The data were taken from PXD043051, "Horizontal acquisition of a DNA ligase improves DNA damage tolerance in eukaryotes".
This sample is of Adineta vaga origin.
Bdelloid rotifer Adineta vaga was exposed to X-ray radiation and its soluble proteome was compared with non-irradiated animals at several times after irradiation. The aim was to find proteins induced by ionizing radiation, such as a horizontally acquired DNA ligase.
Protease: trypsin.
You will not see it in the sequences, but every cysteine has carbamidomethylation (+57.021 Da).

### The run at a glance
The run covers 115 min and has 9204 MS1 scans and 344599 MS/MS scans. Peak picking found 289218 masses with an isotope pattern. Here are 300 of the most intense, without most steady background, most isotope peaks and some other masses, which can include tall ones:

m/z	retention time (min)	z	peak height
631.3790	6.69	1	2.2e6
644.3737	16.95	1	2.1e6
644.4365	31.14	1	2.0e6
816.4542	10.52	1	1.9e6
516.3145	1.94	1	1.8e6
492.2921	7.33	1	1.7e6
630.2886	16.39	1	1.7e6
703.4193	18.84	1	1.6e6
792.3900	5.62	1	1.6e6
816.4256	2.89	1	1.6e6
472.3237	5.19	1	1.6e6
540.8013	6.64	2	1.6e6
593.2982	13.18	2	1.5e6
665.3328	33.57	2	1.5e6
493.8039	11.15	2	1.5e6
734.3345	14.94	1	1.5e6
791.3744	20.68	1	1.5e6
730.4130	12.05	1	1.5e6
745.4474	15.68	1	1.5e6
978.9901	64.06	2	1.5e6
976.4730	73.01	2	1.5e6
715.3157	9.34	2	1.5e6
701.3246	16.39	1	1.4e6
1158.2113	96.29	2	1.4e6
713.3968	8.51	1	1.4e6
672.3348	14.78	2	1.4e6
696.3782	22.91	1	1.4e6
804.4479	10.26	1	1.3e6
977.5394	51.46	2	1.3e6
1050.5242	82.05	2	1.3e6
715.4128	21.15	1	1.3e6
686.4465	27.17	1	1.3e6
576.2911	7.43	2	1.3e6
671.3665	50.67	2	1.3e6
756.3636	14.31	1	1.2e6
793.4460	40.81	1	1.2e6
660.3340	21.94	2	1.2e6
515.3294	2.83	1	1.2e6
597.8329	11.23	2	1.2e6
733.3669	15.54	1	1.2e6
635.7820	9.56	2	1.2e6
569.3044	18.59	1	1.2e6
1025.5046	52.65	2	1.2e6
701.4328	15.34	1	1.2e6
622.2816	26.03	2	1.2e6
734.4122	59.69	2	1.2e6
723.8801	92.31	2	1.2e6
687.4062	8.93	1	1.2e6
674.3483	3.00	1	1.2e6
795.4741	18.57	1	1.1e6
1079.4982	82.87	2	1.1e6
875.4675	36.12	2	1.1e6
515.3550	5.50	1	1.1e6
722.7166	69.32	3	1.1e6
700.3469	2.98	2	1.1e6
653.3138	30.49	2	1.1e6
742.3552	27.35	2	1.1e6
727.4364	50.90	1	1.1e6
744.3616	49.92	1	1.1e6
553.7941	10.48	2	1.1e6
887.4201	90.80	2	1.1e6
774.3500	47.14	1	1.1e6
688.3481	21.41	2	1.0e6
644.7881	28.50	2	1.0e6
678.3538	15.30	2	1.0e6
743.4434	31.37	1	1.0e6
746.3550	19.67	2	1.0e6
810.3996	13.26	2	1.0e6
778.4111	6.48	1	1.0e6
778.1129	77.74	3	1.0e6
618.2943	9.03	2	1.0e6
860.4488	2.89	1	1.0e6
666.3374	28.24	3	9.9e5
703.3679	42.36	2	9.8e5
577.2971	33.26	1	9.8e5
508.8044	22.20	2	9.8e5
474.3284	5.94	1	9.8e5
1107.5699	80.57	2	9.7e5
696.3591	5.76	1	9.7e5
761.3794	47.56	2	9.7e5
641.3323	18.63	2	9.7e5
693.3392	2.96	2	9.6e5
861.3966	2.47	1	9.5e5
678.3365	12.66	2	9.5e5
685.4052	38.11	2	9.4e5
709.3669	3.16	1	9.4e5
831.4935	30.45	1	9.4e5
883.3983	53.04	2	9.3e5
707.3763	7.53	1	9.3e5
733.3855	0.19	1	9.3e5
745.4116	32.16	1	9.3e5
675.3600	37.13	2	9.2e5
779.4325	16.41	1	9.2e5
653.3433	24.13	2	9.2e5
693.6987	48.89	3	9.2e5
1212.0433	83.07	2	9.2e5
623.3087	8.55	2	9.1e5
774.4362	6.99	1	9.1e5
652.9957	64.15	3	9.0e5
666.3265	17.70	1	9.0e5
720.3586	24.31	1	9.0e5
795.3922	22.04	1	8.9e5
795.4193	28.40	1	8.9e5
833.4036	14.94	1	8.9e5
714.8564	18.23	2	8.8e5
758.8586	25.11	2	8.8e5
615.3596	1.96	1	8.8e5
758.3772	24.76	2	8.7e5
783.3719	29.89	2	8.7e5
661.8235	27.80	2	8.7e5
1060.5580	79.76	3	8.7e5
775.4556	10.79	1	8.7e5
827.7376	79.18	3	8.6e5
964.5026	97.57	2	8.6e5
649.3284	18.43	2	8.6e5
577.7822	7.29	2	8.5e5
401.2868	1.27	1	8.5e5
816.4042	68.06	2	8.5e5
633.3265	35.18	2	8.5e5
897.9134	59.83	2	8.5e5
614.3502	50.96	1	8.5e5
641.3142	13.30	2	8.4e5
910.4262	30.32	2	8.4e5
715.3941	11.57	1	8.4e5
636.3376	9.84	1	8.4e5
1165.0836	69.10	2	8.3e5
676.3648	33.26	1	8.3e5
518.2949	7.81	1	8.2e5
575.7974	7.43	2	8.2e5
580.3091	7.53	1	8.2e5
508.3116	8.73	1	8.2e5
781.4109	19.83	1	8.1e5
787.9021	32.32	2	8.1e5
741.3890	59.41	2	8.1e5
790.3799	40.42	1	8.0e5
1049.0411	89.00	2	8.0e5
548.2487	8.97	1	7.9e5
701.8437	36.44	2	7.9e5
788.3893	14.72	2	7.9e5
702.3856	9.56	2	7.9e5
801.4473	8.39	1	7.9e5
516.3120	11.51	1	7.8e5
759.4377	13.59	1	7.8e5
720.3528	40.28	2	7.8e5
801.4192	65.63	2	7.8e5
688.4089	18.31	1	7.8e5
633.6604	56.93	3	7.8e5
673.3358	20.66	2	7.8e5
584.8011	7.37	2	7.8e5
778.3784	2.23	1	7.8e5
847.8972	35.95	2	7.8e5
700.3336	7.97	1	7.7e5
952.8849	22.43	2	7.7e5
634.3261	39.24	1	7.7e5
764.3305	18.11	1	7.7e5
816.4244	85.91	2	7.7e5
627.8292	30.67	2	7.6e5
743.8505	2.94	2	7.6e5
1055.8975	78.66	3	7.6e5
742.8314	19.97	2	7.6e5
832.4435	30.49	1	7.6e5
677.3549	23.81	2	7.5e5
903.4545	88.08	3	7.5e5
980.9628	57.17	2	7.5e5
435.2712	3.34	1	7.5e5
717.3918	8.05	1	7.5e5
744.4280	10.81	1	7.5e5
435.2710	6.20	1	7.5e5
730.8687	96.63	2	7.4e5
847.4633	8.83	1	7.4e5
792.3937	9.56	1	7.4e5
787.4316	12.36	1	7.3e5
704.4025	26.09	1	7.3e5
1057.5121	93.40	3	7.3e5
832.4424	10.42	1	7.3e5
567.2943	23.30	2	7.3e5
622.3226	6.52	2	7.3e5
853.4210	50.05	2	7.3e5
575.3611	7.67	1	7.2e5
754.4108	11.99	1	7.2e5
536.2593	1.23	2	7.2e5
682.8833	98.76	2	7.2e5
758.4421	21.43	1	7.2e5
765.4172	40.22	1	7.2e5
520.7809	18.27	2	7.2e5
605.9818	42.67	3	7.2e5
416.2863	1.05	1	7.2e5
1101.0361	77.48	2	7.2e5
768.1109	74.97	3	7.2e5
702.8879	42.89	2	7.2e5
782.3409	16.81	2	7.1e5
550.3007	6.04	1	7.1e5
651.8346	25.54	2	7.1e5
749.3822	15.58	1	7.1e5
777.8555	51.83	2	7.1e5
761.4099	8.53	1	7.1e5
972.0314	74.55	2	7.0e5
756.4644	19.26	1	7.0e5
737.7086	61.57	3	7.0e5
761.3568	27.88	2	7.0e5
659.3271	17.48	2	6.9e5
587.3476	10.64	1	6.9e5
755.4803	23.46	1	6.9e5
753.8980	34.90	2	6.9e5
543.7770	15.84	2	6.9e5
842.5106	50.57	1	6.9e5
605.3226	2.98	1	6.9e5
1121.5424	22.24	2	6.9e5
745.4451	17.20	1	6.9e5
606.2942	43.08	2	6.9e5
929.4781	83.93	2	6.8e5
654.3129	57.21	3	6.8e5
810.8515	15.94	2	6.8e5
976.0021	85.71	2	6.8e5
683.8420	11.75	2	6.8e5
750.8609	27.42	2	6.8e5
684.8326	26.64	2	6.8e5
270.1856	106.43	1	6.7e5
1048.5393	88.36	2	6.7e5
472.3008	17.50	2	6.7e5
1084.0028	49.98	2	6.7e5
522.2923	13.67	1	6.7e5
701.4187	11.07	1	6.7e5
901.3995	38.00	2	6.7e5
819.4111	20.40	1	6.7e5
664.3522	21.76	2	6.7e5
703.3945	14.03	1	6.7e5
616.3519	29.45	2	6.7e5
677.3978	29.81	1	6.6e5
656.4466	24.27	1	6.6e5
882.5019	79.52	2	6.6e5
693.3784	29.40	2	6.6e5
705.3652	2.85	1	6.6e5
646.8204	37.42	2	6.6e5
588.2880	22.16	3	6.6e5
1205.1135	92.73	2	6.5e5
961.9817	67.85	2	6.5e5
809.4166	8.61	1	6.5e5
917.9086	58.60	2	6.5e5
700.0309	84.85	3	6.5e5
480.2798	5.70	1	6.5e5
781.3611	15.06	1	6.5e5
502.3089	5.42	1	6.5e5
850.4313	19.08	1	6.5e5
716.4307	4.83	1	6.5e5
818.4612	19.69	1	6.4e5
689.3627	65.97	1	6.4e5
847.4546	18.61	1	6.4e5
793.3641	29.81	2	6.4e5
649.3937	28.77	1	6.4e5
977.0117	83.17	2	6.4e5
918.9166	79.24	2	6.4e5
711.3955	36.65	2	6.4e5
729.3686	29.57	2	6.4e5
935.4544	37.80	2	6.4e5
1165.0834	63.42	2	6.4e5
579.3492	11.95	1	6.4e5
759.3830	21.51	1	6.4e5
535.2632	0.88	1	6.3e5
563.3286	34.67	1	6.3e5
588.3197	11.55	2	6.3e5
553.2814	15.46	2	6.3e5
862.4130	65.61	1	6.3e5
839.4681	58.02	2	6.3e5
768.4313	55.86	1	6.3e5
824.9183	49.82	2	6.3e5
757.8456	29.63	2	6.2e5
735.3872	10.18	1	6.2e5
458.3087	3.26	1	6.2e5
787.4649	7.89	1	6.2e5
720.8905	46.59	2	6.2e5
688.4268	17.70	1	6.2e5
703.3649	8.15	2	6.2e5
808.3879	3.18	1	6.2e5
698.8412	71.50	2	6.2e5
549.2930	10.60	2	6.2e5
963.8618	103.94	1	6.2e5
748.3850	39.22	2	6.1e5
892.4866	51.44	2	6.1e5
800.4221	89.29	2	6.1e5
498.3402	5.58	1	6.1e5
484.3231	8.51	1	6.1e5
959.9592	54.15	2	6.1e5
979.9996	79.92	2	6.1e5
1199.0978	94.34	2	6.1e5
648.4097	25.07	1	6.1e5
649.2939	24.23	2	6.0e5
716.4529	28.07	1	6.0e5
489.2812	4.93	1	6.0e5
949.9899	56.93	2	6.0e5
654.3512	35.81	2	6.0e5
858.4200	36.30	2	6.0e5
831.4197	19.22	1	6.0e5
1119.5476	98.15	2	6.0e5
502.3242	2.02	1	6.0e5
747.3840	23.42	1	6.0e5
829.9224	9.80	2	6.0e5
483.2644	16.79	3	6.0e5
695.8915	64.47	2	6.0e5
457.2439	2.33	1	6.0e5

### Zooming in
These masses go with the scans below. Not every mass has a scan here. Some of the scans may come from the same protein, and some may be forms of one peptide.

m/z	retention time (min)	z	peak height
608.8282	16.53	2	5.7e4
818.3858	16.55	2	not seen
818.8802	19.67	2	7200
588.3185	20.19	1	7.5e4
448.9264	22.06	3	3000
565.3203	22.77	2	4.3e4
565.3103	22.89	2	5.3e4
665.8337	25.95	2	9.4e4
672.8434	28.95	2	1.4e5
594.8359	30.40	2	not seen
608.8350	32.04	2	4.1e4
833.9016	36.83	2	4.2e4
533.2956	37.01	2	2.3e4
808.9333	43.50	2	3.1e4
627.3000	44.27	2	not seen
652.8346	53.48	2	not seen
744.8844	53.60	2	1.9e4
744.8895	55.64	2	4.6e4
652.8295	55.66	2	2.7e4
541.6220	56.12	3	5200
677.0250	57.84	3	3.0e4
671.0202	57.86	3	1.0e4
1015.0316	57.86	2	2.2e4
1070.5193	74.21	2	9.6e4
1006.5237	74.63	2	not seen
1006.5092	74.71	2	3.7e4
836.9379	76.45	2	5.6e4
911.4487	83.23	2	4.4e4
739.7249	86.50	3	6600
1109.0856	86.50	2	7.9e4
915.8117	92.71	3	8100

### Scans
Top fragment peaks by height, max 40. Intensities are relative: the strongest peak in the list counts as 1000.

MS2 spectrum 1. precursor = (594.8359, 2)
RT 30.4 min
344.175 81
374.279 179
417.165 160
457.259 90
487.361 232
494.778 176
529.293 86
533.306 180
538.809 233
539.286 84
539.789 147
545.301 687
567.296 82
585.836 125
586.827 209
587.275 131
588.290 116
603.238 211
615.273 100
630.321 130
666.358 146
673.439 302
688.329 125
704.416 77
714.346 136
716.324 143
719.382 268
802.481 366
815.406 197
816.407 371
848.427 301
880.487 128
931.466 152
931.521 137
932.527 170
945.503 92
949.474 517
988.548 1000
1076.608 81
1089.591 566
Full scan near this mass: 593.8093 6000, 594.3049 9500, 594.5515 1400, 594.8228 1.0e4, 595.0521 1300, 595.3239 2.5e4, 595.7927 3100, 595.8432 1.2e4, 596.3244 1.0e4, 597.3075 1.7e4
Candidate: VTGEEWLVKK (99%)
Protein: Major vault protein (EDS130_LOCUS38763, A0A815NM19, Adineta ricciae)
Assignments: 374.279 y3 +VKK, 487.361 y4 +L, 673.439 y5 +W, 802.481 y6 +E, 931.521 y7 +E, 988.548 y8 +G, 494.778 y8^2, 1089.591 y9 +T, 545.301 y9^2, 457.259 y7-18^2, 585.836 p-18^2, 417.165 int. TGEE

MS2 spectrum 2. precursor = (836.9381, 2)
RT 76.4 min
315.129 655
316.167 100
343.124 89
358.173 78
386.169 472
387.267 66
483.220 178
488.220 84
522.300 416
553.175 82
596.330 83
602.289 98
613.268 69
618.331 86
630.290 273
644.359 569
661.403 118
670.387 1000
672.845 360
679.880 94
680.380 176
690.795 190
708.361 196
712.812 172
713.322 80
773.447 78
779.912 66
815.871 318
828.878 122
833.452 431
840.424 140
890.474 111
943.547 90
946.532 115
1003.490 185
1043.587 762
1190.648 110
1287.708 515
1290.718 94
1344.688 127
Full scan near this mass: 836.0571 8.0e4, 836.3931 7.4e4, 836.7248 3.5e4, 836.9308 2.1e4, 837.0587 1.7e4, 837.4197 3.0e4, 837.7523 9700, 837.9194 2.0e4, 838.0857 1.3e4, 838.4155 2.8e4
Candidate: ADQAPFPLYPGEVLR (99%)
Protein: Major vault protein (EDS130_LOCUS38763, A0A815NM19, Adineta ricciae)
Assignments: 387.267 y3 +VLR, 670.387 y6 +PGE, 833.452 y7 +Y, 946.532 y8 +L, 1043.587 y9 +P, 522.300 y9^2, 1190.648 y10 +F, 1287.708 y11 +P, 644.359 y11^2, 679.880 y12^2 +A, 315.129 b3 +ADQ, 386.169 b4 +A, 483.220 b5 +P, 630.290 b6 +F, 840.424 b8 +PL, 1003.490 b9 +Y, 613.268 b6-17, 358.173 a4, 602.289 a6, 316.167 int. APF, 618.331 int. PFPLY

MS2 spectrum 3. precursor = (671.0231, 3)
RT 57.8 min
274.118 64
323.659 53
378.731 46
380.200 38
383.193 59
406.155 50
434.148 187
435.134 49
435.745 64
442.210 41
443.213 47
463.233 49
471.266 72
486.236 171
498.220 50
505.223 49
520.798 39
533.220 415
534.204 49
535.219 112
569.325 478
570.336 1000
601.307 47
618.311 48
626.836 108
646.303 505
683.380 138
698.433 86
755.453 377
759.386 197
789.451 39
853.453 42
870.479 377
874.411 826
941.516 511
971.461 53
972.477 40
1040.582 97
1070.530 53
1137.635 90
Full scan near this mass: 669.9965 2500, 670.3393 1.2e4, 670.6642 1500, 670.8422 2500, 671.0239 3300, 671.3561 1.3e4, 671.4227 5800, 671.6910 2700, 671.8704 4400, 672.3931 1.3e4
Candidate: not identified

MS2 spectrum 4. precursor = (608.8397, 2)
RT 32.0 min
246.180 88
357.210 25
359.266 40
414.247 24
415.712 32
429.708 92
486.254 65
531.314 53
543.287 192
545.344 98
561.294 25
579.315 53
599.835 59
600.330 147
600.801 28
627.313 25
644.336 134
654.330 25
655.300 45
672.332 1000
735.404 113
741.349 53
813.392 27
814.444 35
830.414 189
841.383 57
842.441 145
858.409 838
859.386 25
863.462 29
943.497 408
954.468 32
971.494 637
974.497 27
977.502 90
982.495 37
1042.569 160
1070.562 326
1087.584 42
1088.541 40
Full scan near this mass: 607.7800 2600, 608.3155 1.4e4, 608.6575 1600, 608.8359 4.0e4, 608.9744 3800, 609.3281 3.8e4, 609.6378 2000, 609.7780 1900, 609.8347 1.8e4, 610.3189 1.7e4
Candidate: RVTGEEWLVK (99%)
Protein: Major vault protein (EDS130_LOCUS38763, A0A815NM19, Adineta ricciae)
Assignments: 246.180 y2 +VK, 359.266 y3 +L, 545.344 y4 +W, 414.247 b4, 543.287 b5 +E, 672.332 b6 +E, 858.409 b7 +W, 429.708 b7^2, 971.494 b8 +L, 486.254 b8^2, 1070.562 b9 +V, 842.441 y7-18, 943.497 y8-18, 655.300 b6-17, 841.383 b7-17, 954.468 b8-17, 644.336 a6, 830.414 a7, 1042.569 a9, 599.835 p-18^2, 600.330 p-17^2

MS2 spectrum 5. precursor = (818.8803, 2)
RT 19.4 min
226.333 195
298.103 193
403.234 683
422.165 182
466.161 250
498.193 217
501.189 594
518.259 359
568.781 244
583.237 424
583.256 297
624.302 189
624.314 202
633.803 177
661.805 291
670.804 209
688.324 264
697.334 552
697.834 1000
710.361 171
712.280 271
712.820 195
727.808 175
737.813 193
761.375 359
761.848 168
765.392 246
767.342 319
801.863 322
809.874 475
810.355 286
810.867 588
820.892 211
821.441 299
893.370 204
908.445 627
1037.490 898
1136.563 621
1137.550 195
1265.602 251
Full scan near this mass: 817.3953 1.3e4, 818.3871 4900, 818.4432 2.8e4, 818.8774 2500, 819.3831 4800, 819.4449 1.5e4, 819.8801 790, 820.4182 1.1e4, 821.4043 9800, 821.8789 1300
Candidate: NEAGEVEFDKN[+0.9840]GQAK (95%)
Protein: Major vault protein (EDS130_LOCUS38763, A0A815NM19, Adineta ricciae)
Assignments: 403.234 y4, 518.259 y5 +N[+0.9840], 761.375 y7 +DK, 908.445 y8 +F, 1037.490 y9 +E, 1136.563 y10 +V, 568.781 y10^2, 1265.602 y11 +E, 661.805 y12^2 +G, 697.334 y13^2 +A, 761.848 y14^2 +E, 501.189 b5, 624.302 y11-18^2, 688.324 y13-18^2, 298.103 b3-17, 583.237 b6-17, 712.280 b7-17, 809.874 p-18^2, 810.355 p-17^2

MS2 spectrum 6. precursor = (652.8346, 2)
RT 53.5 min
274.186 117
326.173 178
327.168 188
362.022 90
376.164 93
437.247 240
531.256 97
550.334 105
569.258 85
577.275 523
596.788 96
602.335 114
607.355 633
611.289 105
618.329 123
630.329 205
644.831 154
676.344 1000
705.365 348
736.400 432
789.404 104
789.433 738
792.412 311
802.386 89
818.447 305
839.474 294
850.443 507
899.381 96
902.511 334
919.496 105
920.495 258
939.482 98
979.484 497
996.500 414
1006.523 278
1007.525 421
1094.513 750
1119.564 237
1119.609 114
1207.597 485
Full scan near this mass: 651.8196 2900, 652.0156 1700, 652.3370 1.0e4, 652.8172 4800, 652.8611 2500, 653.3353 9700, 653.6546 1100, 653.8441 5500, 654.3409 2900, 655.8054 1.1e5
Candidate: PLDENEGIYVR (99%)
Protein: Major vault protein (EDS130_LOCUS38763, A0A815NM19, Adineta ricciae)
Assignments: 274.186 y2 +VR, 437.247 y3 +Y, 550.334 y4 +I, 607.355 y5 +G, 736.400 y6 +E, 850.443 y7 +N, 979.484 y8 +E, 1094.513 y9 +D, 1207.597 y10 +L, 326.173 b3 +PLD, 569.258 b5 +EN

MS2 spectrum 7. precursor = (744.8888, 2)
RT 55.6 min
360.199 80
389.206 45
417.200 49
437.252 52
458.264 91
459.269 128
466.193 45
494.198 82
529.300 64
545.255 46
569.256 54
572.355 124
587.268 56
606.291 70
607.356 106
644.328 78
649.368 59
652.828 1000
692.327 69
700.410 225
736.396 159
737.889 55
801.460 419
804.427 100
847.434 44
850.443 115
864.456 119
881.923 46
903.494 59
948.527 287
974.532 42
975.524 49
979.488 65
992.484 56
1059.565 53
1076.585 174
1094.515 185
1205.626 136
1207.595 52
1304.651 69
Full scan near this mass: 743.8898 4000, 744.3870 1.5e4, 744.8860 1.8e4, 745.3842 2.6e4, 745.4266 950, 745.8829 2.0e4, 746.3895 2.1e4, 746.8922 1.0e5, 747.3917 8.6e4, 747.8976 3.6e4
Compared with scan 6, the neutral mass is about 184.11 Da heavier. Shared peaks include scan 6's y3, y5, y6, y7, y8, y9 and y10.
Candidate: ALPLDENEGIYVR (80%) or AIPLDENEGIYVR (20%)
Protein: Major vault protein (EDS130_LOCUS38763, A0A815NM19, Adineta ricciae)
Assignments for the first candidate: 437.252 y3 +YVR, 607.356 y5 +GI, 736.396 y6 +E, 850.443 y7 +N, 979.488 y8 +E, 1094.515 y9 +D, 1207.595 y10 +L, 1304.651 y11 +P, 652.828 y11^2, 569.256 int. PLDEN

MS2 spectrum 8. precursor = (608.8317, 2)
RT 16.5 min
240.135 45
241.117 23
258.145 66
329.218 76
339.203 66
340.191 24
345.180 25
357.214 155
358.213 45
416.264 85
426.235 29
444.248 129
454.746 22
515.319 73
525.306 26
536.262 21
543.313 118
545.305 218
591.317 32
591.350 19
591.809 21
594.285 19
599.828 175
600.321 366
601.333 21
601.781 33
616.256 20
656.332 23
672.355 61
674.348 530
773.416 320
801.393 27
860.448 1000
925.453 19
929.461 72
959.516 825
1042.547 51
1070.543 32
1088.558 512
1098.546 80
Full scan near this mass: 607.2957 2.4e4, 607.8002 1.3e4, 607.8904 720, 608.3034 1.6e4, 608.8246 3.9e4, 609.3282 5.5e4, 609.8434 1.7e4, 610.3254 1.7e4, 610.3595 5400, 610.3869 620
Candidate: KEVSVEEQIR (99%)
Protein: Major vault protein (EDS130_LOCUS38763, A0A815NM19, Adineta ricciae)
Assignments: 416.264 y3 +QIR, 545.305 y4 +E, 674.348 y5 +E, 773.416 y6 +V, 860.448 y7 +S, 959.516 y8 +V, 1088.558 y9 +E, 258.145 b2 +KE, 357.214 b3 +V, 444.248 b4 +S, 543.313 b5 +V, 672.355 b6 +E, 801.393 b7 +E, 929.461 b8 +Q, 1042.547 b9 +I, 656.332 y5-18, 1070.543 y9-18, 240.135 b2-18, 241.117 b2-17, 339.203 b3-18, 340.191 b3-17, 426.235 b4-18, 525.306 b5-18, 329.218 a3, 515.319 a5, 599.828 p-18^2, 600.321 p-17^2

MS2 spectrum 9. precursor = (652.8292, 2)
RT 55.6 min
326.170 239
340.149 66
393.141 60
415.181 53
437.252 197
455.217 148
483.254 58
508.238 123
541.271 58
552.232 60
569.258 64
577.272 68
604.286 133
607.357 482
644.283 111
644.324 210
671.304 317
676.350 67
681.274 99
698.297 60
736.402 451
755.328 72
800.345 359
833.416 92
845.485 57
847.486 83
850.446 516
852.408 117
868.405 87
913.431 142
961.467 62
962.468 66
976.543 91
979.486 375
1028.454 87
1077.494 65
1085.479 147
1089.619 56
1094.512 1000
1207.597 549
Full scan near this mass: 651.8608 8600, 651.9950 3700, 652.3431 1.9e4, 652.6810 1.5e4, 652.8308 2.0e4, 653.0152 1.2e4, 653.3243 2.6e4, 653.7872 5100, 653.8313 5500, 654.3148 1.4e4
Same precursor as scan 6, but 2 min later. Recurring here: scan 6's b5, y3, y5, y6, y7, y8, y9 and y10.
Candidate: PLDENEGIYVR (99%)
Protein: Major vault protein (EDS130_LOCUS38763, A0A815NM19, Adineta ricciae)
Assignments: 437.252 y3 +YVR, 607.357 y5 +GI, 736.402 y6 +E, 850.446 y7 +N, 979.486 y8 +E, 1094.512 y9 +D, 1207.597 y10 +L, 326.170 b3 +PLD, 455.217 b4 +E, 569.258 b5 +N, 698.297 b6 +E, 755.328 b7 +G, 868.405 b8 +I, 833.416 y7-17, 961.467 y8-18, 962.468 y8-17, 1077.494 y9-17, 552.232 b5-17, 681.274 b6-17, 644.324 p-17^2

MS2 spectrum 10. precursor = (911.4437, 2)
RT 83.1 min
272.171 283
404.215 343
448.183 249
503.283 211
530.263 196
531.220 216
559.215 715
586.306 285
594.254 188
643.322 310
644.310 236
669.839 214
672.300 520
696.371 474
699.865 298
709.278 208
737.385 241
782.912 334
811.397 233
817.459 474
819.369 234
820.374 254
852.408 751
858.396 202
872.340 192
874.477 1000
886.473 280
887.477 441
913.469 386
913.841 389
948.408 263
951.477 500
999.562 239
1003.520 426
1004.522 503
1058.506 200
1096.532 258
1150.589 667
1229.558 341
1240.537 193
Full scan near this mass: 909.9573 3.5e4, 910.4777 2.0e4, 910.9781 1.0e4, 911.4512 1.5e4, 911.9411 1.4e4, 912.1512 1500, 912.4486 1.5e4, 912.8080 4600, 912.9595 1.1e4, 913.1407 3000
Candidate: AGDEWLFEGPATYIPR (90%)
Protein: Major vault protein (EDS130_LOCUS38763, A0A815NM19, Adineta ricciae)
Assignments: 272.171 y2 +PR, 817.459 y7, 874.477 y8 +G, 1003.520 y9 +E, 1150.589 y10 +F, 559.215 b5, 672.300 b6 +L, 819.369 b7 +F, 948.408 b8 +E, 531.220 a5, 1004.522 y9 iso1

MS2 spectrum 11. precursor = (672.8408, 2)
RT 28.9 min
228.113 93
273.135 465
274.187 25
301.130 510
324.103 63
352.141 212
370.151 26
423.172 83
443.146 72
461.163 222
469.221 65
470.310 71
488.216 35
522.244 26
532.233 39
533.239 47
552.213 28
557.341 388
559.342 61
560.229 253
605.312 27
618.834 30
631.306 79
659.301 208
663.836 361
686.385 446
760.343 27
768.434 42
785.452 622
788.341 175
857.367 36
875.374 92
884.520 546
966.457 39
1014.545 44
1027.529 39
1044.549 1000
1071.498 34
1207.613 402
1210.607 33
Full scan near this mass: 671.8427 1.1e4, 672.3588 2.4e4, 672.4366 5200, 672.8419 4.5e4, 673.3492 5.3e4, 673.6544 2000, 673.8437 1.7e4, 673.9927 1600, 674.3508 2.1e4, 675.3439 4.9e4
Candidate: HYCVVESPVVR (99%)
Protein: Major vault protein (EDS130_LOCUS38763, A0A815NM19, Adineta ricciae)
Assignments: 274.187 y2 +VR, 470.310 y4 +PV, 557.341 y5 +S, 686.385 y6 +E, 785.452 y7 +V, 884.520 y8 +V, 1044.549 y9 +C, 1207.613 y10 +Y, 301.130 b2 +HY, 461.163 b3 +C, 560.229 b4 +V, 659.301 b5 +V, 788.341 b6 +E, 875.374 b7 +S, 1071.498 b9 +PV, 768.434 y7-17, 1027.529 y9-17, 443.146 b3-18, 857.367 b7-18, 273.135 a2, 532.233 a4, 631.306 a5, 760.343 a6, 663.836 p-18^2, 324.103 int. YC, 423.172 int. YCV, 488.216 int. CVVE

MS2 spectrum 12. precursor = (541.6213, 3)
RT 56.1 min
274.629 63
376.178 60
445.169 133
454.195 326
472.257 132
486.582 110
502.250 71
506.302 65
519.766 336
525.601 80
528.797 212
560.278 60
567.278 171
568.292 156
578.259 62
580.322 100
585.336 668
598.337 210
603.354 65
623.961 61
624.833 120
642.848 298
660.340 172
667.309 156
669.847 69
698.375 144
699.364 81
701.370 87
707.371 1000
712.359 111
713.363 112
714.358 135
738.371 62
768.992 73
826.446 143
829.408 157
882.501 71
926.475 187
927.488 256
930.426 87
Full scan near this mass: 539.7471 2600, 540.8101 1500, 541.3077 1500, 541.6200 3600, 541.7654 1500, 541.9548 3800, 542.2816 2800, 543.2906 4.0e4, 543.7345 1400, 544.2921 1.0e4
Candidate: QVE[-18.0106]DLLSRDPLAER (65%)
Protein: Major vault protein (EDS130_LOCUS38763, A0A815NM19, Adineta ricciae), if the peptide is right
Assignments: 585.336 y5, 472.257 y8^2 +SRD, 528.797 y9^2 +L, 642.848 y11^2 +DL, 698.375 y12^2 +E[-18.0106], 454.195 b4, 567.278 b5 +L, 519.766 b9^2, 568.292 b10^2 +P, 624.833 b11^2 +L, 926.475 y8-17

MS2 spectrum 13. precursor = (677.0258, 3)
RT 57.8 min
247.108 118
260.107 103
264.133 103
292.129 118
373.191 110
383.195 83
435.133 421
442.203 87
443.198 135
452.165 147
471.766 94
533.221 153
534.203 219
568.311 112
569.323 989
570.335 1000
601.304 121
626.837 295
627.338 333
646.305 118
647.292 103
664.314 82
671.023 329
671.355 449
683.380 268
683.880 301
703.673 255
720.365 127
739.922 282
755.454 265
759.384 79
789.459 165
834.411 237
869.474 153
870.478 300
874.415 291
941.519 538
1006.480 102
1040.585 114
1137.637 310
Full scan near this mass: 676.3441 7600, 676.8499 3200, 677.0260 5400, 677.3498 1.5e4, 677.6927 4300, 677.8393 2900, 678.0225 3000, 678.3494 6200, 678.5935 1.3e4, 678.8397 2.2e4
Candidate: QYCVILDPVADGKPQLGR (99%)
Protein: Major vault protein (EDS130_LOCUS38763, A0A815NM19, Adineta ricciae)
Assignments: 570.335 y5, 755.454 y7 +GK, 870.478 y8 +D, 941.519 y9 +A, 1040.585 y10 +V, 1137.637 y11 +P, 569.323 y11^2, 626.837 y12^2 +D, 683.380 y13^2 +L, 739.922 y14^2 +I, 789.459 y15^2 +V, 869.474 y16^2 +C, 292.129 b2 +QY, 452.165 b3 +C, 664.314 b5 +VI, 435.133 b3-17, 533.221 b4-18, 534.203 b4-17, 646.305 b5-18, 647.292 b5-17, 759.384 b6-18, 874.415 b7-18, 834.411 b15-17^2, 264.133 a2, 671.023 p-18^3, 671.355 p-17^3, 260.107 int. CV, 373.191 int. CVI, 383.195 int. DPVA, 568.311 int. PVADGK, 627.338 y12^2 iso1, 683.880 y13^2 iso1

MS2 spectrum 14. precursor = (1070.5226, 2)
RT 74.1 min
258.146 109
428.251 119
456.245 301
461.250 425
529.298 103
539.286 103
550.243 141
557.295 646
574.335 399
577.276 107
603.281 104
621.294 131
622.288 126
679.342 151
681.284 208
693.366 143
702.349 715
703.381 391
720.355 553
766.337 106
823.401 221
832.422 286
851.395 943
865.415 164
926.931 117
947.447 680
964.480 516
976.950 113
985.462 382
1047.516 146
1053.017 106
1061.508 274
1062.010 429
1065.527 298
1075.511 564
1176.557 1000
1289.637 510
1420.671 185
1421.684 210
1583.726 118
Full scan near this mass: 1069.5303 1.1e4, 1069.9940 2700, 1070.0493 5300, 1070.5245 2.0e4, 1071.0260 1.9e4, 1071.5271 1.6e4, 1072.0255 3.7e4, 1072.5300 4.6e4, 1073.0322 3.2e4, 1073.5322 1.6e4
Candidate: AVVGETYMLTQDEELWQK (99%)
Protein: Major vault protein (EDS130_LOCUS38763, A0A815NM19, Adineta ricciae)
Assignments: 461.250 y3 +WQK, 574.335 y4 +L, 703.381 y5 +E, 832.422 y6 +E, 947.447 y7 +D, 1075.511 y8 +Q, 1176.557 y9 +T, 1289.637 y10 +L, 1420.671 y11 +M, 1583.726 y12 +Y, 985.462 y16^2, 456.245 b5, 557.295 b6 +T, 720.355 b7 +Y, 851.395 b8 +M, 964.480 b9 +L, 1065.527 b10 +T, 258.146 y2-17, 926.931 y15-18^2, 976.950 y16-17^2, 539.286 b6-18, 702.349 b7-18, 1047.516 b10-18, 428.251 a5, 529.298 a6, 823.401 a8, 1061.508 p-18^2, 1062.010 p-17^2, 1421.684 y11 iso1

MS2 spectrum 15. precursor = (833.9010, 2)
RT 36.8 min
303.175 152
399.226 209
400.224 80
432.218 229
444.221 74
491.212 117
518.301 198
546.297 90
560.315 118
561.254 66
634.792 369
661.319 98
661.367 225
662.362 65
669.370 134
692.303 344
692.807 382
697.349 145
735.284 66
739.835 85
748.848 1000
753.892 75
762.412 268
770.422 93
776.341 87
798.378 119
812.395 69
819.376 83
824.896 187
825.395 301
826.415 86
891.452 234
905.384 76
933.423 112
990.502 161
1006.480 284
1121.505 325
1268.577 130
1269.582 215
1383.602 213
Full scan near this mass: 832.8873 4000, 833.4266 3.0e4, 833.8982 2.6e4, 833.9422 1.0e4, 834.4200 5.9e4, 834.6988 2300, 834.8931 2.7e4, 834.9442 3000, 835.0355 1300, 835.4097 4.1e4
Candidate: AVLDFDDETTKEQR (99%)
Protein: Major vault protein (EDS130_LOCUS38763, A0A815NM19, Adineta ricciae)
Assignments: 303.175 y2 +QR, 432.218 y3 +E, 560.315 y4 +K, 661.367 y5 +T, 762.412 y6 +T, 891.452 y7 +E, 1006.480 y8 +D, 1121.505 y9 +D, 561.254 y9^2, 1268.577 y10 +F, 634.792 y10^2, 1383.602 y11 +D, 692.303 y11^2, 748.848 y12^2 +L, 798.378 y13^2 +V, 399.226 b4, 546.297 b5 +F, 661.319 b6 +D, 776.341 b7 +D, 905.384 b8 +E, 739.835 y12-18^2, 824.896 p-18^2, 825.395 p-17^2, 491.212 int. LDFD, 692.807 y11^2 iso1

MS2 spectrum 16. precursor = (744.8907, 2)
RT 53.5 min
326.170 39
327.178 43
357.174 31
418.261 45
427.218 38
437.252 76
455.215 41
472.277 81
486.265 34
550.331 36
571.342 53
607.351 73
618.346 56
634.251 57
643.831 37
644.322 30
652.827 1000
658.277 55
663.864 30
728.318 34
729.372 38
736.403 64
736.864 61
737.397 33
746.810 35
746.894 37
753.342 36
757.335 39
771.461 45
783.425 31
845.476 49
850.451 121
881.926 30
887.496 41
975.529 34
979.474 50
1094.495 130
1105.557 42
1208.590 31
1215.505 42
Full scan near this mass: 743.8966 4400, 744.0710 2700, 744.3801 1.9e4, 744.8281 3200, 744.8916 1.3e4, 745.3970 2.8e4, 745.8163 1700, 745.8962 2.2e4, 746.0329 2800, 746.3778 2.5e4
Compared with scan 6, this peptide measures about 184.11 Da heavier. Shared peaks include that scan's y3, y4, y5, y6, y7, y8 and y9.
Candidate: ALPLDENEGIYVR (80%) or AIPLDENEGIYVR (20%)
Protein: Major vault protein (EDS130_LOCUS38763, A0A815NM19, Adineta ricciae)
Assignments for the first candidate: 437.252 y3 +YVR, 550.331 y4 +I, 607.351 y5 +G, 736.403 y6 +E, 850.451 y7 +N, 979.474 y8 +E, 1094.495 y9 +D, 652.827 y11^2 +PL, 643.831 y11-18^2, 644.322 y11-17^2, 326.170 int. PLD, 455.215 int. PLDE

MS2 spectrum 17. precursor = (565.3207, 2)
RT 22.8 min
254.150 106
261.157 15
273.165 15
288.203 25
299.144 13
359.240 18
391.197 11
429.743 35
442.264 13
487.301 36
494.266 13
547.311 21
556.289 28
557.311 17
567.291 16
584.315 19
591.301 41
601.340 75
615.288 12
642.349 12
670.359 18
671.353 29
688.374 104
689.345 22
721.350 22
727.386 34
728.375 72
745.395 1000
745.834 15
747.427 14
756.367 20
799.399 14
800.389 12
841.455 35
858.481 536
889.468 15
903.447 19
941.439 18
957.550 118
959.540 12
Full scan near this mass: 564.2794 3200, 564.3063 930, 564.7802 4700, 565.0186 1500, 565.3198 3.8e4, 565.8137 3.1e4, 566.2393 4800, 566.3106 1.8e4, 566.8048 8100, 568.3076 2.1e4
Candidate: ATVIGSNQAIR (99%)
Protein: Major vault protein (EDS130_LOCUS38763, A0A815NM19, Adineta ricciae)
Assignments: 288.203 y2 +IR, 359.240 y3 +A, 487.301 y4 +Q, 601.340 y5 +N, 688.374 y6 +S, 745.395 y7 +G, 858.481 y8 +I, 429.743 y8^2, 957.550 y9 +V, 442.264 b5, 584.315 y5-17, 670.359 y6-18, 671.353 y6-17, 727.386 y7-18, 728.375 y7-17, 841.455 y8-17, 254.150 b3-18

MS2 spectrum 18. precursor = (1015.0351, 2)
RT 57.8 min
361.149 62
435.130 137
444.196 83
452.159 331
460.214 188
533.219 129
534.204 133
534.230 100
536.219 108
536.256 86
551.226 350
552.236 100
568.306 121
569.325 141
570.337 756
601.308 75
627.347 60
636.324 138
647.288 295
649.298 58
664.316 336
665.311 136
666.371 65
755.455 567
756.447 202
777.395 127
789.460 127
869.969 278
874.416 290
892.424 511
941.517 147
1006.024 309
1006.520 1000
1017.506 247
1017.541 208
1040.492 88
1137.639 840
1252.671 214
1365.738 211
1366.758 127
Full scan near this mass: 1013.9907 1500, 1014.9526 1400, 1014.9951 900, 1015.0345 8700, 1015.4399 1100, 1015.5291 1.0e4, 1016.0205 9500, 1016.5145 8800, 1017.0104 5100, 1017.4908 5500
The same neutral mass as scan 13, at another charge and at about the same time. The peaks in common include scan 13's b3, b5, y5, y7, y9, y11, y11^2 and y15^2.
Candidate: QYCVILDPVADGKPQLGR (90%)
Protein: Major vault protein (EDS130_LOCUS38763, A0A815NM19, Adineta ricciae)
Assignments: 570.337 y5, 755.455 y7 +GK, 941.517 y9 +AD, 1137.639 y11 +PV, 569.325 y11^2, 1252.671 y12 +D, 1365.738 y13 +L, 789.460 y15^2 +VI, 452.159 b3 +QYC, 551.226 b4 +V, 664.316 b5 +I, 777.395 b6 +L, 892.424 b7 +D, 435.130 b3-17, 533.219 b4-18, 534.204 b4-17, 647.288 b5-17, 874.416 b7-18, 1006.024 p-18^2, 1006.520 p-17^2, 536.256 int. YCVI, 568.306 int. PVADGK

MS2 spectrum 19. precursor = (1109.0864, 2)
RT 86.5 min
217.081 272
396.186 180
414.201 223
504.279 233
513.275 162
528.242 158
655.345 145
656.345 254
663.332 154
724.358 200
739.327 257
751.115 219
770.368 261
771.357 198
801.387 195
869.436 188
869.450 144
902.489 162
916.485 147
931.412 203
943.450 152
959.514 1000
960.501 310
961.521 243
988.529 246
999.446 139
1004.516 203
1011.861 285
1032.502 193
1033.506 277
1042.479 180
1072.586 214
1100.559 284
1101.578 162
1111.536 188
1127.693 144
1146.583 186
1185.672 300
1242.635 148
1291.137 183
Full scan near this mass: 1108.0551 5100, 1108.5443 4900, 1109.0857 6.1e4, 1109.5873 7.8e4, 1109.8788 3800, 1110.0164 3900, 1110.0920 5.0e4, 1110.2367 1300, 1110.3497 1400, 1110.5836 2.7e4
Candidate: LENGIQDVYILGEDEGVILK (45%) or LENGIQDVYILGEDEGVIIK (45%)
Protein: Major vault protein (EDS130_LOCUS38763, A0A815NM19, Adineta ricciae)
Assignments for the first candidate: 902.489 y8, 959.514 y9 +G, 1072.586 y10 +L, 1185.672 y11 +I, 414.201 b4, 655.345 b6 +IQ, 770.368 b7 +D, 869.436 b8 +V, 1032.502 b9 +Y, 396.186 b4-18, 1100.559 p-17^2

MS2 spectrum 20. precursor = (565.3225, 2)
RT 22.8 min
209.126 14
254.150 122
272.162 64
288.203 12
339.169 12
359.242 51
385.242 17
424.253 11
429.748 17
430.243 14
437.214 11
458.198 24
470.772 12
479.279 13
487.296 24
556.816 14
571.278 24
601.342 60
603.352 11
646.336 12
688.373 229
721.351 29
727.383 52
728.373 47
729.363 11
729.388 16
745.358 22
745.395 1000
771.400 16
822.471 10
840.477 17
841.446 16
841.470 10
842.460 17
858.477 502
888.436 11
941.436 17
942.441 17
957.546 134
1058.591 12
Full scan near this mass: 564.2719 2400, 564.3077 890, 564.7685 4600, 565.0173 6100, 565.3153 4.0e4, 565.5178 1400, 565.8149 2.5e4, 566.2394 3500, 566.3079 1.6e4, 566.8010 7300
Same precursor as scan 17 and at about the same time. Recurring here: that scan's y3, y4, y5, y6, y7, y8, y8^2 and y9.
Candidate: ATVIGSNQAIR (99%)
Protein: Major vault protein (EDS130_LOCUS38763, A0A815NM19, Adineta ricciae)
Assignments: 288.203 y2 +IR, 359.242 y3 +A, 487.296 y4 +Q, 601.342 y5 +N, 688.373 y6 +S, 745.395 y7 +G, 858.477 y8 +I, 429.748 y8^2, 957.546 y9 +V, 479.279 y9^2, 1058.591 y10 +T, 272.162 b3 +ATV, 385.242 b4 +I, 771.400 b8, 727.383 y7-18, 728.373 y7-17, 840.477 y8-18, 841.446 y8-17, 470.772 y9-17^2, 254.150 b3-18, 424.253 b5-18

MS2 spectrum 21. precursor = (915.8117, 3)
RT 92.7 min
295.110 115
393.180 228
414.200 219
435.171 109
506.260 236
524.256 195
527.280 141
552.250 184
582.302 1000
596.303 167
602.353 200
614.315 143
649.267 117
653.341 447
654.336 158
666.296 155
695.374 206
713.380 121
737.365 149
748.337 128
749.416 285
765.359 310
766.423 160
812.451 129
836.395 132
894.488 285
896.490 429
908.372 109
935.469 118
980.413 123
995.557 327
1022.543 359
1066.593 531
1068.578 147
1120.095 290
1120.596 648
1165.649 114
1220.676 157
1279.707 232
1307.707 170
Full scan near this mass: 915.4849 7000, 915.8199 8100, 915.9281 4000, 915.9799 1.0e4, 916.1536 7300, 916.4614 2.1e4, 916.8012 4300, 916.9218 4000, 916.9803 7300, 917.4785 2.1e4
Candidate: TGAYLPLAYETVVSVEN[+0.9840]AYVLTDKK (40%) or TGAYLPLAYETVVSVENAYVLTDKK selected as M+1 (15%)
Protein: Major vault protein (EDS130_LOCUS38763, A0A815NM19, Adineta ricciae), if the peptide is right
Assignments for the first candidate: 1120.596 y20^2, 393.180 b4, 506.260 b5 +L, 582.302 y10-18^2

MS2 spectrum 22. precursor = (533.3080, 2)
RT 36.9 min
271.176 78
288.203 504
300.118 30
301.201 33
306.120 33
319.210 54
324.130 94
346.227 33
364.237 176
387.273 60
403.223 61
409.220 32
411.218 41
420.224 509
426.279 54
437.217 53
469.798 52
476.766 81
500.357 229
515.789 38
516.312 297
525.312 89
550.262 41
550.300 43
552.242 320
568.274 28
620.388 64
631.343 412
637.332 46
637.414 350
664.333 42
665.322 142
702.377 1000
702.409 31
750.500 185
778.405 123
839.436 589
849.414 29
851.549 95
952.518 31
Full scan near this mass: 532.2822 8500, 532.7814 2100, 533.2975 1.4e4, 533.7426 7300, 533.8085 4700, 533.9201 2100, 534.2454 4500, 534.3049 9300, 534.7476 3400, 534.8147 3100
Candidate: LIHADLDIR (99%)
Protein: Major vault protein (EDS130_LOCUS38763, A0A815NM19, Adineta ricciae)
Assignments: 288.203 y2 +IR, 403.223 y3 +D, 516.312 y4 +L, 631.343 y5 +D, 702.377 y6 +A, 839.436 y7 +H, 420.224 y7^2, 952.518 y8 +I, 476.766 y8^2, 364.237 b3 +LIH, 550.300 b5 +AD, 778.405 b7 +LD, 271.176 y2-17, 411.218 y7-18^2, 346.227 b3-18, 324.130 int. HAD, 437.217 int. IHAD

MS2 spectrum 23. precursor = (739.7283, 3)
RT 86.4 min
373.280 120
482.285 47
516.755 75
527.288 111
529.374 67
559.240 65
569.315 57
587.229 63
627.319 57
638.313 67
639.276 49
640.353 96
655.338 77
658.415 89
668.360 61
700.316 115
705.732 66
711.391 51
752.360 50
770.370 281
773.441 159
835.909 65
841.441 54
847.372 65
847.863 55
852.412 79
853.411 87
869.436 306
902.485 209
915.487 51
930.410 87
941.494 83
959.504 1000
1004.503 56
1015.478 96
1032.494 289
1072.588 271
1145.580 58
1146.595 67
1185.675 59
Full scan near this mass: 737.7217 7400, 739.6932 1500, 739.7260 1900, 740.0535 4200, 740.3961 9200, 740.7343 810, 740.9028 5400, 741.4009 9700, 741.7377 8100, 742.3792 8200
Candidate: LENGIQDVYILGEDEGVILK (50%) or LENGIQDVYILGEDEGVIIK (50%)
Protein: Major vault protein (EDS130_LOCUS38763, A0A815NM19, Adineta ricciae)
Assignments for the first candidate: 373.280 y3 +ILK, 529.374 y5 +GV, 658.415 y6 +E, 773.441 y7 +D, 902.485 y8 +E, 959.504 y9 +G, 1072.588 y10 +L, 1185.675 y11 +I, 527.288 b5, 655.338 b6 +Q, 770.370 b7 +D, 869.436 b8 +V, 1032.494 b9 +Y, 1145.580 b10 +I, 941.494 y9-18, 638.313 b6-17, 752.360 b7-18, 852.412 b8-17, 1015.478 b9-17, 841.441 a8, 1004.503 a9

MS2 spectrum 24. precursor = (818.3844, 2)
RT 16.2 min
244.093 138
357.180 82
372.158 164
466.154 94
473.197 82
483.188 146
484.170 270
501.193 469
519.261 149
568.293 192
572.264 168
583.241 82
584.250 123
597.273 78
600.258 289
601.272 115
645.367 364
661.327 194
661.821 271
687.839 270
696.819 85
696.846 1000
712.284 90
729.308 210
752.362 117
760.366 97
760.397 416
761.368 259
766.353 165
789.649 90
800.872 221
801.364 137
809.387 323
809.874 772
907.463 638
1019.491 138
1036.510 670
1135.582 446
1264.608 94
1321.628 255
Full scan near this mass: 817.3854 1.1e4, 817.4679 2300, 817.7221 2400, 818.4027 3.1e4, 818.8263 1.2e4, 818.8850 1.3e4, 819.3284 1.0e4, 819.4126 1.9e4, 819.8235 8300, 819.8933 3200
Relative to scan 5, this peptide measures about 0.99 Da lighter. Shared peaks include scan 5's b5. Shifted by that mass, divided by the ion's charge: scan 5's y7 to 760.397, y8 to 907.463, y9 to 1036.510, y10 to 1135.582, y10^2 to 568.293.
Candidate: NEAGEVEFDKNGQAK (99%)
Protein: Major vault protein (EDS130_LOCUS38763, A0A815NM19, Adineta ricciae)
Assignments: 645.367 y6, 760.397 y7 +D, 907.463 y8 +F, 1036.510 y9 +E, 1135.582 y10 +V, 568.293 y10^2, 1264.608 y11 +E, 1321.628 y12 +G, 661.327 y12^2, 696.846 y13^2 +A, 761.368 y14^2 +E, 244.093 b2 +NE, 372.158 b4 +AG, 501.193 b5 +E, 600.258 b6 +V, 729.308 b7 +E, 1019.491 y9-17, 687.839 y13-18^2, 752.362 y14-18^2, 483.188 b5-18, 484.170 b5-17, 583.241 b6-17, 712.284 b7-17, 473.197 a5, 809.387 p-18^2, 809.874 p-17^2, 357.180 int. AGEV

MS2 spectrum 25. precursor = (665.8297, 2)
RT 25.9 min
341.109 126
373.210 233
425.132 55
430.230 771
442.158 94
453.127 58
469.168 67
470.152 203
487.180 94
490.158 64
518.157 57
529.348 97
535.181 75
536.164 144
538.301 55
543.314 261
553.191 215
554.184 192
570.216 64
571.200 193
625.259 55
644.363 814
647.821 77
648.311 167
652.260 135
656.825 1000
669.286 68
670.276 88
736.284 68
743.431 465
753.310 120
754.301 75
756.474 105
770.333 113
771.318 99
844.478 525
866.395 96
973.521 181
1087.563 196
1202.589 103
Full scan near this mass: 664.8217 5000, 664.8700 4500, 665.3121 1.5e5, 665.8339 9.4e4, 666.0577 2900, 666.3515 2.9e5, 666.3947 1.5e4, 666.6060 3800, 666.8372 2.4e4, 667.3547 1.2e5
Candidate: QDNETVTIGPEK (99%)
Protein: Major vault protein (EDS130_LOCUS38763, A0A815NM19, Adineta ricciae)
Assignments: 373.210 y3 +PEK, 430.230 y4 +G, 543.314 y5 +I, 644.363 y6 +T, 743.431 y7 +V, 844.478 y8 +T, 973.521 y9 +E, 1087.563 y10 +N, 1202.589 y11 +D, 487.180 b4, 341.109 b3-17, 469.168 b4-18, 470.152 b4-17, 570.216 b5-18, 571.200 b5-17, 669.286 b6-18, 770.333 b7-18, 771.318 b7-17, 656.825 p-18^2

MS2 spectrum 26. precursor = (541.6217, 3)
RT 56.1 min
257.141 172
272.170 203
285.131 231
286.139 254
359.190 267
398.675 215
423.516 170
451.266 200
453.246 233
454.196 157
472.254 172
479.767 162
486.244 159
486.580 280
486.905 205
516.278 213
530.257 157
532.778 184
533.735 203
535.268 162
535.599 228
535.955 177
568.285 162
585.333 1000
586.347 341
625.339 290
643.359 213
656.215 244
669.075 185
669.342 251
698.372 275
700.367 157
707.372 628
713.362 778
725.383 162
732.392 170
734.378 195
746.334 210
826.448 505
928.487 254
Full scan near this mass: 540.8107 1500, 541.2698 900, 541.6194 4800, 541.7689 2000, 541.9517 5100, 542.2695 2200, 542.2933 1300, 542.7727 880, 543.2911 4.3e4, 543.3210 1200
Candidate: QVED[-18.0106]LLSRDPLAER (20%) or QVE[-18.0106]DLLSRDPLAER (15%)
Protein: Major vault protein (EDS130_LOCUS38763, A0A815NM19, Adineta ricciae), if the peptide is right
Assignments for the first candidate: 585.333 y5, 700.367 y6 +D, 472.254 y8^2 +SR, 698.372 y12^2, 454.196 b4, 568.285 b10^2, 625.339 y11-17^2, 453.246 b8-18^2, 535.955 p-17^3

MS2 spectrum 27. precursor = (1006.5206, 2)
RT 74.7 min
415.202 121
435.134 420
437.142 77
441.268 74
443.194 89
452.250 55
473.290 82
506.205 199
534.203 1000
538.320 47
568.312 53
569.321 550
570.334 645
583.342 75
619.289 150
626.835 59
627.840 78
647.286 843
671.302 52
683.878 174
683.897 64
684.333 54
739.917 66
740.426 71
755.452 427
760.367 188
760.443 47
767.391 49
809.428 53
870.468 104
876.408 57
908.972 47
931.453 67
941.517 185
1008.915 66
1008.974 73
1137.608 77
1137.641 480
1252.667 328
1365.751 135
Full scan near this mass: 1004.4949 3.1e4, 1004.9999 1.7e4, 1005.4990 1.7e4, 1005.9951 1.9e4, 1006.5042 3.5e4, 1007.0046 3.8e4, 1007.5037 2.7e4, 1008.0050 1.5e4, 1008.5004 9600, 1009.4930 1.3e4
Compared with scan 13, the neutral mass is about 17.03 Da lighter. The peaks in common include that scan's y5, y7, y8, y9, y11, y11^2, y12^2 and y14^2. Moved by the same mass: that scan's b3 to 435.134, b5 to 647.286.
Candidate: [-17.0265]-QYCVILDPVADGKPQLGR (99%)
Protein: Major vault protein (EDS130_LOCUS38763, A0A815NM19, Adineta ricciae)
Assignments: 473.290 y4, 570.334 y5 +P, 755.452 y7 +GK, 870.468 y8 +D, 941.517 y9 +A, 1137.641 y11 +PV, 569.321 y11^2, 1252.667 y12 +D, 626.835 y12^2, 1365.751 y13 +L, 739.917 y14^2 +I, 435.134 b3 +[-17.0265]-QYC, 534.203 b4 +V, 647.286 b5 +I, 760.367 b6 +L, 506.205 a4, 619.289 a5, 441.268 int. VILD, 568.312 int. PVADGK

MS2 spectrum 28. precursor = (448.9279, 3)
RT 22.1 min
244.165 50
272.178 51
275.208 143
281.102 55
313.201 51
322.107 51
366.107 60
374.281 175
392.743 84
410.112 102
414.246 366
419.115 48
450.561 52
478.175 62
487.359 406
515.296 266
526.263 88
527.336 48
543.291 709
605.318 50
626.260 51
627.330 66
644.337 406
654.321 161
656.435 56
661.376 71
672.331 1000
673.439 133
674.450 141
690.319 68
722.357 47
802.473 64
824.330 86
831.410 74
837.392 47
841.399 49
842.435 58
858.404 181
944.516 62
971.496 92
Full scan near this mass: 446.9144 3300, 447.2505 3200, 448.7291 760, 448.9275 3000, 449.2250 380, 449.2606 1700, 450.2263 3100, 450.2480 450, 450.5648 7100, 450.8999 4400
Compared with scan 4, this peptide measures about 128.10 Da heavier. Shared peaks include scan 4's b4, b5, b6, b7 and b8. Moved by the same mass: scan 4's y2 to 374.281 (y3 here), y3 to 487.359 (y4 here), y4 to 673.439 (y5 here).
Candidate: RVTGEEWLVKK (99%)
Protein: Major vault protein (EDS130_LOCUS38763, A0A815NM19, Adineta ricciae)
Assignments: 275.208 y2 +KK, 374.281 y3 +V, 487.359 y4 +L, 673.439 y5 +W, 802.473 y6 +E, 414.246 b4, 543.291 b5 +E, 672.331 b6 +E, 858.404 b7 +W, 971.496 b8 +L, 392.743 y6-18^2, 526.263 b5-17, 654.321 b6-18, 515.296 a5, 644.337 a6, 527.336 int. WLVK

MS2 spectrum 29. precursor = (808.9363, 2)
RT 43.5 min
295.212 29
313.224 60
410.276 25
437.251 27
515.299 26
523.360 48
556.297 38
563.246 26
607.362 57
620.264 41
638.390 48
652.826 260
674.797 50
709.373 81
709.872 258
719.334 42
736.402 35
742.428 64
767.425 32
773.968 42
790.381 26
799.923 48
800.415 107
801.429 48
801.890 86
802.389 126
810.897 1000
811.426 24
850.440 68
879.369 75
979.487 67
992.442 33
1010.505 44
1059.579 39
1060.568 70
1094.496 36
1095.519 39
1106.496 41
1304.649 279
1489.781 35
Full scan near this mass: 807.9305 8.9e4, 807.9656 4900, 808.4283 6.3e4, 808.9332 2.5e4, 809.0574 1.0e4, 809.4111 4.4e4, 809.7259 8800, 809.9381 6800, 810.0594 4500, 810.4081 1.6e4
Against scan 6, the neutral mass is about 312.20 Da heavier. Shared peaks include scan 6's y3, y5, y6, y7, y8 and y9. Shifted by that mass: that scan's b3 to 638.390 (b6 here).
Candidate: KALPLDENEGIYVR (90%) or KAIPLDENEGIYVR (10%)
Protein: Major vault protein (EDS130_LOCUS38763, A0A815NM19, Adineta ricciae)
Assignments for the first candidate: 437.251 y3 +YVR, 607.362 y5 +GI, 736.402 y6 +E, 850.440 y7 +N, 979.487 y8 +E, 1094.496 y9 +D, 1304.649 y11 +PL, 652.826 y11^2, 709.373 y12^2 +L, 313.224 b3 +KAL, 410.276 b4 +P, 523.360 b5 +L, 638.390 b6 +D, 767.425 b7 +E, 1010.505 b9 +NE, 295.212 b3-18, 799.923 p-18^2, 800.415 p-17^2

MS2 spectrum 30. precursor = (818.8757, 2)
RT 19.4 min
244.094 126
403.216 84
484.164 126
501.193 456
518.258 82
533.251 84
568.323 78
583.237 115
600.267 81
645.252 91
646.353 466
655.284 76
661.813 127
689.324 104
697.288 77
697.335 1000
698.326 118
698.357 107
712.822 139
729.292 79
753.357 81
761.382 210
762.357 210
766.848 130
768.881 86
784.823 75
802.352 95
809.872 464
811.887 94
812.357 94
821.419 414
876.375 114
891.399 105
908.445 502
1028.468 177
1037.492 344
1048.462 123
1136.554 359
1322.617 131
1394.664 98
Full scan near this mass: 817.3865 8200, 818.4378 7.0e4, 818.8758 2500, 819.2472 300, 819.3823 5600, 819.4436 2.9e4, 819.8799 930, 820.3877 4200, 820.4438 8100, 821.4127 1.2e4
Same precursor as scan 5 and at about the same time. Shared peaks include scan 5's b5, y5, y7, y8, y9, y10, y12^2 and y13^2.
Candidate: NEAGEVEFDKN[+0.9840]GQAK (85%) or NEAGEVEFDKNGQ[+0.9840]AK (10%)
Protein: Major vault protein (EDS130_LOCUS38763, A0A815NM19, Adineta ricciae)
Assignments for the first candidate: 518.258 y5, 646.353 y6 +K, 761.382 y7 +D, 908.445 y8 +F, 1037.492 y9 +E, 1136.554 y10 +V, 1322.617 y12 +GE, 661.813 y12^2, 697.335 y13^2 +A, 244.094 b2 +NE, 501.193 b5 +AGE, 600.267 b6 +V, 729.292 b7 +E, 876.375 b8 +F, 484.164 b5-17, 583.237 b6-17, 809.872 p-18^2

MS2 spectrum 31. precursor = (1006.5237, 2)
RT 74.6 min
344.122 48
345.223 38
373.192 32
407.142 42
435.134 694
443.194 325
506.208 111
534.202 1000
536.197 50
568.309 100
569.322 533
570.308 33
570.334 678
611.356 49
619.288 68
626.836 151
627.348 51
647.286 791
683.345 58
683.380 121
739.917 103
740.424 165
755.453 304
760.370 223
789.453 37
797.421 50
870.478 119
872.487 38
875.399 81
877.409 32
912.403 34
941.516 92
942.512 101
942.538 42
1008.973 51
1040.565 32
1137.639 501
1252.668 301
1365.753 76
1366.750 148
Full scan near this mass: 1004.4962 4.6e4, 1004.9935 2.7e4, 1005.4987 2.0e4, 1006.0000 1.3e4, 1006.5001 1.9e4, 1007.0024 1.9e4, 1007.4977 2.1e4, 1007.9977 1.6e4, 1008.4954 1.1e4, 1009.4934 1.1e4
The same precursor as scan 27 and at about the same time. Shared peaks include that scan's y8, y9, y11, y11^2, y12, y12^2, y13 and y14^2.
Candidate: [-17.0265]-QYCVILDPVADGKPQLGR (99%)
Protein: Major vault protein (EDS130_LOCUS38763, A0A815NM19, Adineta ricciae)
Assignments: 345.223 y3 +LGR, 570.334 y5 +PQ, 755.453 y7 +GK, 870.478 y8 +D, 941.516 y9 +A, 1137.639 y11 +PV, 569.322 y11^2, 1252.668 y12 +D, 626.836 y12^2, 1365.753 y13 +L, 683.380 y13^2, 739.917 y14^2 +I, 789.453 y15^2 +V, 435.134 b3 +[-17.0265]-QYC, 534.202 b4 +V, 647.286 b5 +I, 760.370 b6 +L, 875.399 b7 +D, 407.142 a3, 506.208 a4, 619.288 a5, 373.192 int. CVI, 568.309 int. PVADGK, 740.424 y14^2 iso1, 942.512 y9 iso1

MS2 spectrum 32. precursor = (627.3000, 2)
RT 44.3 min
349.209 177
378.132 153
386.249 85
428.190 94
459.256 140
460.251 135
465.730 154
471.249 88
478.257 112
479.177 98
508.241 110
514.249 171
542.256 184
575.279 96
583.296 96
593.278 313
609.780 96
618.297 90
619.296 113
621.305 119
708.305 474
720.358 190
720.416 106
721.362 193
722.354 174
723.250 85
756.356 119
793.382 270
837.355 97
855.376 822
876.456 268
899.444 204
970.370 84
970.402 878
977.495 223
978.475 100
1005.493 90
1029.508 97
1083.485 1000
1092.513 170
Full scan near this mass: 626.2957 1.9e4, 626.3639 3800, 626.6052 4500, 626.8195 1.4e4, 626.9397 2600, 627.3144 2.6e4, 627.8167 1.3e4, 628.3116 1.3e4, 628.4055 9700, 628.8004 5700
Compared with scan 15, this peptide measures about 413.20 Da lighter. Shifted by that mass, divided by the ion's charge: scan 15's y6 to 349.209 (y3 here), y8 to 593.278 (y5 here), y9 to 708.305 (y6 here), y10 to 855.376 (y7 here), y10^2 to 428.190 (y7^2 here).
Candidate: AVLDFDDETTK (99%)
Protein: Major vault protein (EDS130_LOCUS38763, A0A815NM19, Adineta ricciae)
Assignments: 349.209 y3 +TTK, 593.278 y5 +DE, 708.305 y6 +D, 855.376 y7 +F, 428.190 y7^2, 970.402 y8 +D, 1083.485 y9 +L, 618.297 p-18^2, 378.132 int. DFD

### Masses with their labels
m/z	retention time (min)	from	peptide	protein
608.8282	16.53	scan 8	KEVSVEEQIR	Major vault protein (A0A815NM19)
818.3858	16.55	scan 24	NEAGEVEFDKNGQAK	Major vault protein (A0A815NM19)
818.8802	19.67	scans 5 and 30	NEAGEVEFDKN[+0.9840]GQAK	Major vault protein (A0A815NM19)
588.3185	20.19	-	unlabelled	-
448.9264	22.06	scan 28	RVTGEEWLVKK	Major vault protein (A0A815NM19)
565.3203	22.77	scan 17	ATVIGSNQAIR	Major vault protein (A0A815NM19)
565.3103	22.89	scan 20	ATVIGSNQAIR	Major vault protein (A0A815NM19)
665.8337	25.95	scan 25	QDNETVTIGPEK	Major vault protein (A0A815NM19)
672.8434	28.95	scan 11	HYCVVESPVVR	Major vault protein (A0A815NM19)
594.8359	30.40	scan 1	VTGEEWLVKK	Major vault protein (A0A815NM19)
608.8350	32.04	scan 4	RVTGEEWLVK	Major vault protein (A0A815NM19)
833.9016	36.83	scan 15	AVLDFDDETTKEQR	Major vault protein (A0A815NM19)
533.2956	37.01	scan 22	LIHADLDIR	Major vault protein (A0A815NM19)
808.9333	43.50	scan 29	KALPLDENEGIYVR	Major vault protein (A0A815NM19)
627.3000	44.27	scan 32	AVLDFDDETTK	Major vault protein (A0A815NM19)
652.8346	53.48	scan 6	PLDENEGIYVR	Major vault protein (A0A815NM19)
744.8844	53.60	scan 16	ALPLDENEGIYVR (I or L uncertain)	Major vault protein (A0A815NM19)
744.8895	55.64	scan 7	ALPLDENEGIYVR (I or L uncertain)	Major vault protein (A0A815NM19)
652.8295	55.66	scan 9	PLDENEGIYVR	Major vault protein (A0A815NM19)
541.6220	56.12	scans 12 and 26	QVE[-18.0106]DLLSRDPLAER (uncertain)	Major vault protein (A0A815NM19), if the peptide is right
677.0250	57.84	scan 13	QYCVILDPVADGKPQLGR	Major vault protein (A0A815NM19)
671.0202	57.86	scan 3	unlabelled	-
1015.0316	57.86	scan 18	QYCVILDPVADGKPQLGR	Major vault protein (A0A815NM19)
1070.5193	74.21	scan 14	AVVGETYMLTQDEELWQK	Major vault protein (A0A815NM19)
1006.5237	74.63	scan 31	[-17.0265]-QYCVILDPVADGKPQLGR	Major vault protein (A0A815NM19)
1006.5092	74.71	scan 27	[-17.0265]-QYCVILDPVADGKPQLGR	Major vault protein (A0A815NM19)
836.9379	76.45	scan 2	ADQAPFPLYPGEVLR	Major vault protein (A0A815NM19)
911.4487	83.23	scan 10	AGDEWLFEGPATYIPR	Major vault protein (A0A815NM19)
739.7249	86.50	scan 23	LENGIQDVYILGEDEGVILK (I or L uncertain)	Major vault protein (A0A815NM19)
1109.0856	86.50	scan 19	LENGIQDVYILGEDEGVILK (I or L uncertain)	Major vault protein (A0A815NM19)
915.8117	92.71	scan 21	TGAYLPLAYETVVSVEN[+0.9840]AYVLTDKK (only a guess)	Major vault protein (A0A815NM19), if the peptide is right

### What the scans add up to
- Scans 1, 2, 4, 5, 6, 7, 8, 9, 10, 11, 13, 14, 15, 16, 17, 18, 19, 20, 22, 23, 24, 25, 27, 28, 29, 30, 31 and 32: 19 peptides of Major vault protein (EDS130_LOCUS38763, A0A815NM19, Adineta ricciae). These scans cover residues 48-59, 67-101, 105-119, 138-151, 153-189, 204-214, 294-311, 329-348, 389-402 and 411-428 of its 889 residues. Scans 12, 21 and 26 may belong here too.